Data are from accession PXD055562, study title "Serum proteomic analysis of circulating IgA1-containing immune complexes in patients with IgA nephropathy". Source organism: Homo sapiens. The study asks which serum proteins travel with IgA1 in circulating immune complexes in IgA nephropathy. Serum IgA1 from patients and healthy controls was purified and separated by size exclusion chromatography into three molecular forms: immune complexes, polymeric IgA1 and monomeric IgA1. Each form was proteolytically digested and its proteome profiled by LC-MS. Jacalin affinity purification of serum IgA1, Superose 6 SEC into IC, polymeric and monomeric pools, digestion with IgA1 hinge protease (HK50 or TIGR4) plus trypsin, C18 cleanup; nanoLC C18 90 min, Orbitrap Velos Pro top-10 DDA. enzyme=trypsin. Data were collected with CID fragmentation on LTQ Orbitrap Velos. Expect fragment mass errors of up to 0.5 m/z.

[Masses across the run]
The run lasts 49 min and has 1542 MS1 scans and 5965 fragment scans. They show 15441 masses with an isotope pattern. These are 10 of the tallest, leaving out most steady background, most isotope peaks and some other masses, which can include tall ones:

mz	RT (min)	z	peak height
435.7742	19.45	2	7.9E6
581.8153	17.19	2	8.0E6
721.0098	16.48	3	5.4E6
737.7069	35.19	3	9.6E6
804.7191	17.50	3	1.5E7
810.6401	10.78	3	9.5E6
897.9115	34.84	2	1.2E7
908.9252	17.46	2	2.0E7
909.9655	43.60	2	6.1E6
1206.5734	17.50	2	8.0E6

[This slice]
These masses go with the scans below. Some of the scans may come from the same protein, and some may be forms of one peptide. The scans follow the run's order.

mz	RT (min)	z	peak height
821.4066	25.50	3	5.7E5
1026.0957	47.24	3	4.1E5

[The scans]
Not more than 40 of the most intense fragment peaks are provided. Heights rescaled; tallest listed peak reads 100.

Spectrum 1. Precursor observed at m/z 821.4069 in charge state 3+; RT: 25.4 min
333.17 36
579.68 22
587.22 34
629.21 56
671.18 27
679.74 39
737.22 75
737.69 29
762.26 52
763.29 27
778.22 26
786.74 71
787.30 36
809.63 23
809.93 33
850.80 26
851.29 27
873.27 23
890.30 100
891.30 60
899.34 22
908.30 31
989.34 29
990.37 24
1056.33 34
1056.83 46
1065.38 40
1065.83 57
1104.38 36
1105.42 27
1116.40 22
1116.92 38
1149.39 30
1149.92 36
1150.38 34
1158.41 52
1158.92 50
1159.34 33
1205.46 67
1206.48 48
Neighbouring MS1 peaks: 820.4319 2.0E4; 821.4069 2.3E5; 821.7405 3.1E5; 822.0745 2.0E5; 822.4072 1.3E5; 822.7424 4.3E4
Best hit: TEIDKPSQMQVTDVQDNSISVK
Estimated confidence: high, 99%
Fragment matches:
- 333.17: y_3
- 762.26: y_7
- 890.30: y_8
- 989.34: y_9
- 1104.38: y_10
- 1205.46: y_11
- 1116.92: y_20++
- 587.22: b_5
- 899.34: b_8
- 579.68: b_10++
- 629.21: b_11++
- 679.74: b_12++
- 737.22: b_13++
- 786.74: b_14++
- 851.29: b_15++
- 908.30: b_16++
- 1065.83: b_19++
- 1158.92: b_21++
- 873.27: y_8-NH3
- 1149.39: b_21-H2O++
- 671.18: b_12-NH3++ or b_12-H2O++
- 778.22: b_14-NH3++ or b_14-H2O++
- 763.29: y_7 isotope
- 891.30: y_8 isotope
- 1105.42: y_10 isotope
- 1206.48: y_11 isotope

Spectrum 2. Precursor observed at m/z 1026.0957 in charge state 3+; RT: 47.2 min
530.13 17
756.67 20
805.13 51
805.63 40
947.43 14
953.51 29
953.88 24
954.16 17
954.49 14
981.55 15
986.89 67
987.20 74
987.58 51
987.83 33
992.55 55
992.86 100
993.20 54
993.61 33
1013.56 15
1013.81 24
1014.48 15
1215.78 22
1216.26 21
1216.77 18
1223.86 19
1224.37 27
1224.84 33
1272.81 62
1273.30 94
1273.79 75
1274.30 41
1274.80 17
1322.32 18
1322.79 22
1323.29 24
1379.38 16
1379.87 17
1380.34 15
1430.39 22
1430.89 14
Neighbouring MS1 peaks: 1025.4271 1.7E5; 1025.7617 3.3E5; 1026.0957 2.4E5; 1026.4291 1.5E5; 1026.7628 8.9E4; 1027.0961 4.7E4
Best hit: TNTNVNCPIECFMPLDVQADREDS[Phospho]RE
Estimated confidence: low, 60%
Fragment matches:
- 805.13: y_13++
- 1273.79: y_21++
- 992.55: y_25+++
- 530.13: b_5
- 756.67: y_13-H3PO4++ or y_12++

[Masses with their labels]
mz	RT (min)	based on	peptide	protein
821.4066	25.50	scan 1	TEIDKPSQMQVTDVQDNSISVK	FN1
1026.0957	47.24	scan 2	TNTNVNCPIECFMPLDVQADREDS[Phospho]RE (uncertain)	FN1, if the peptide is right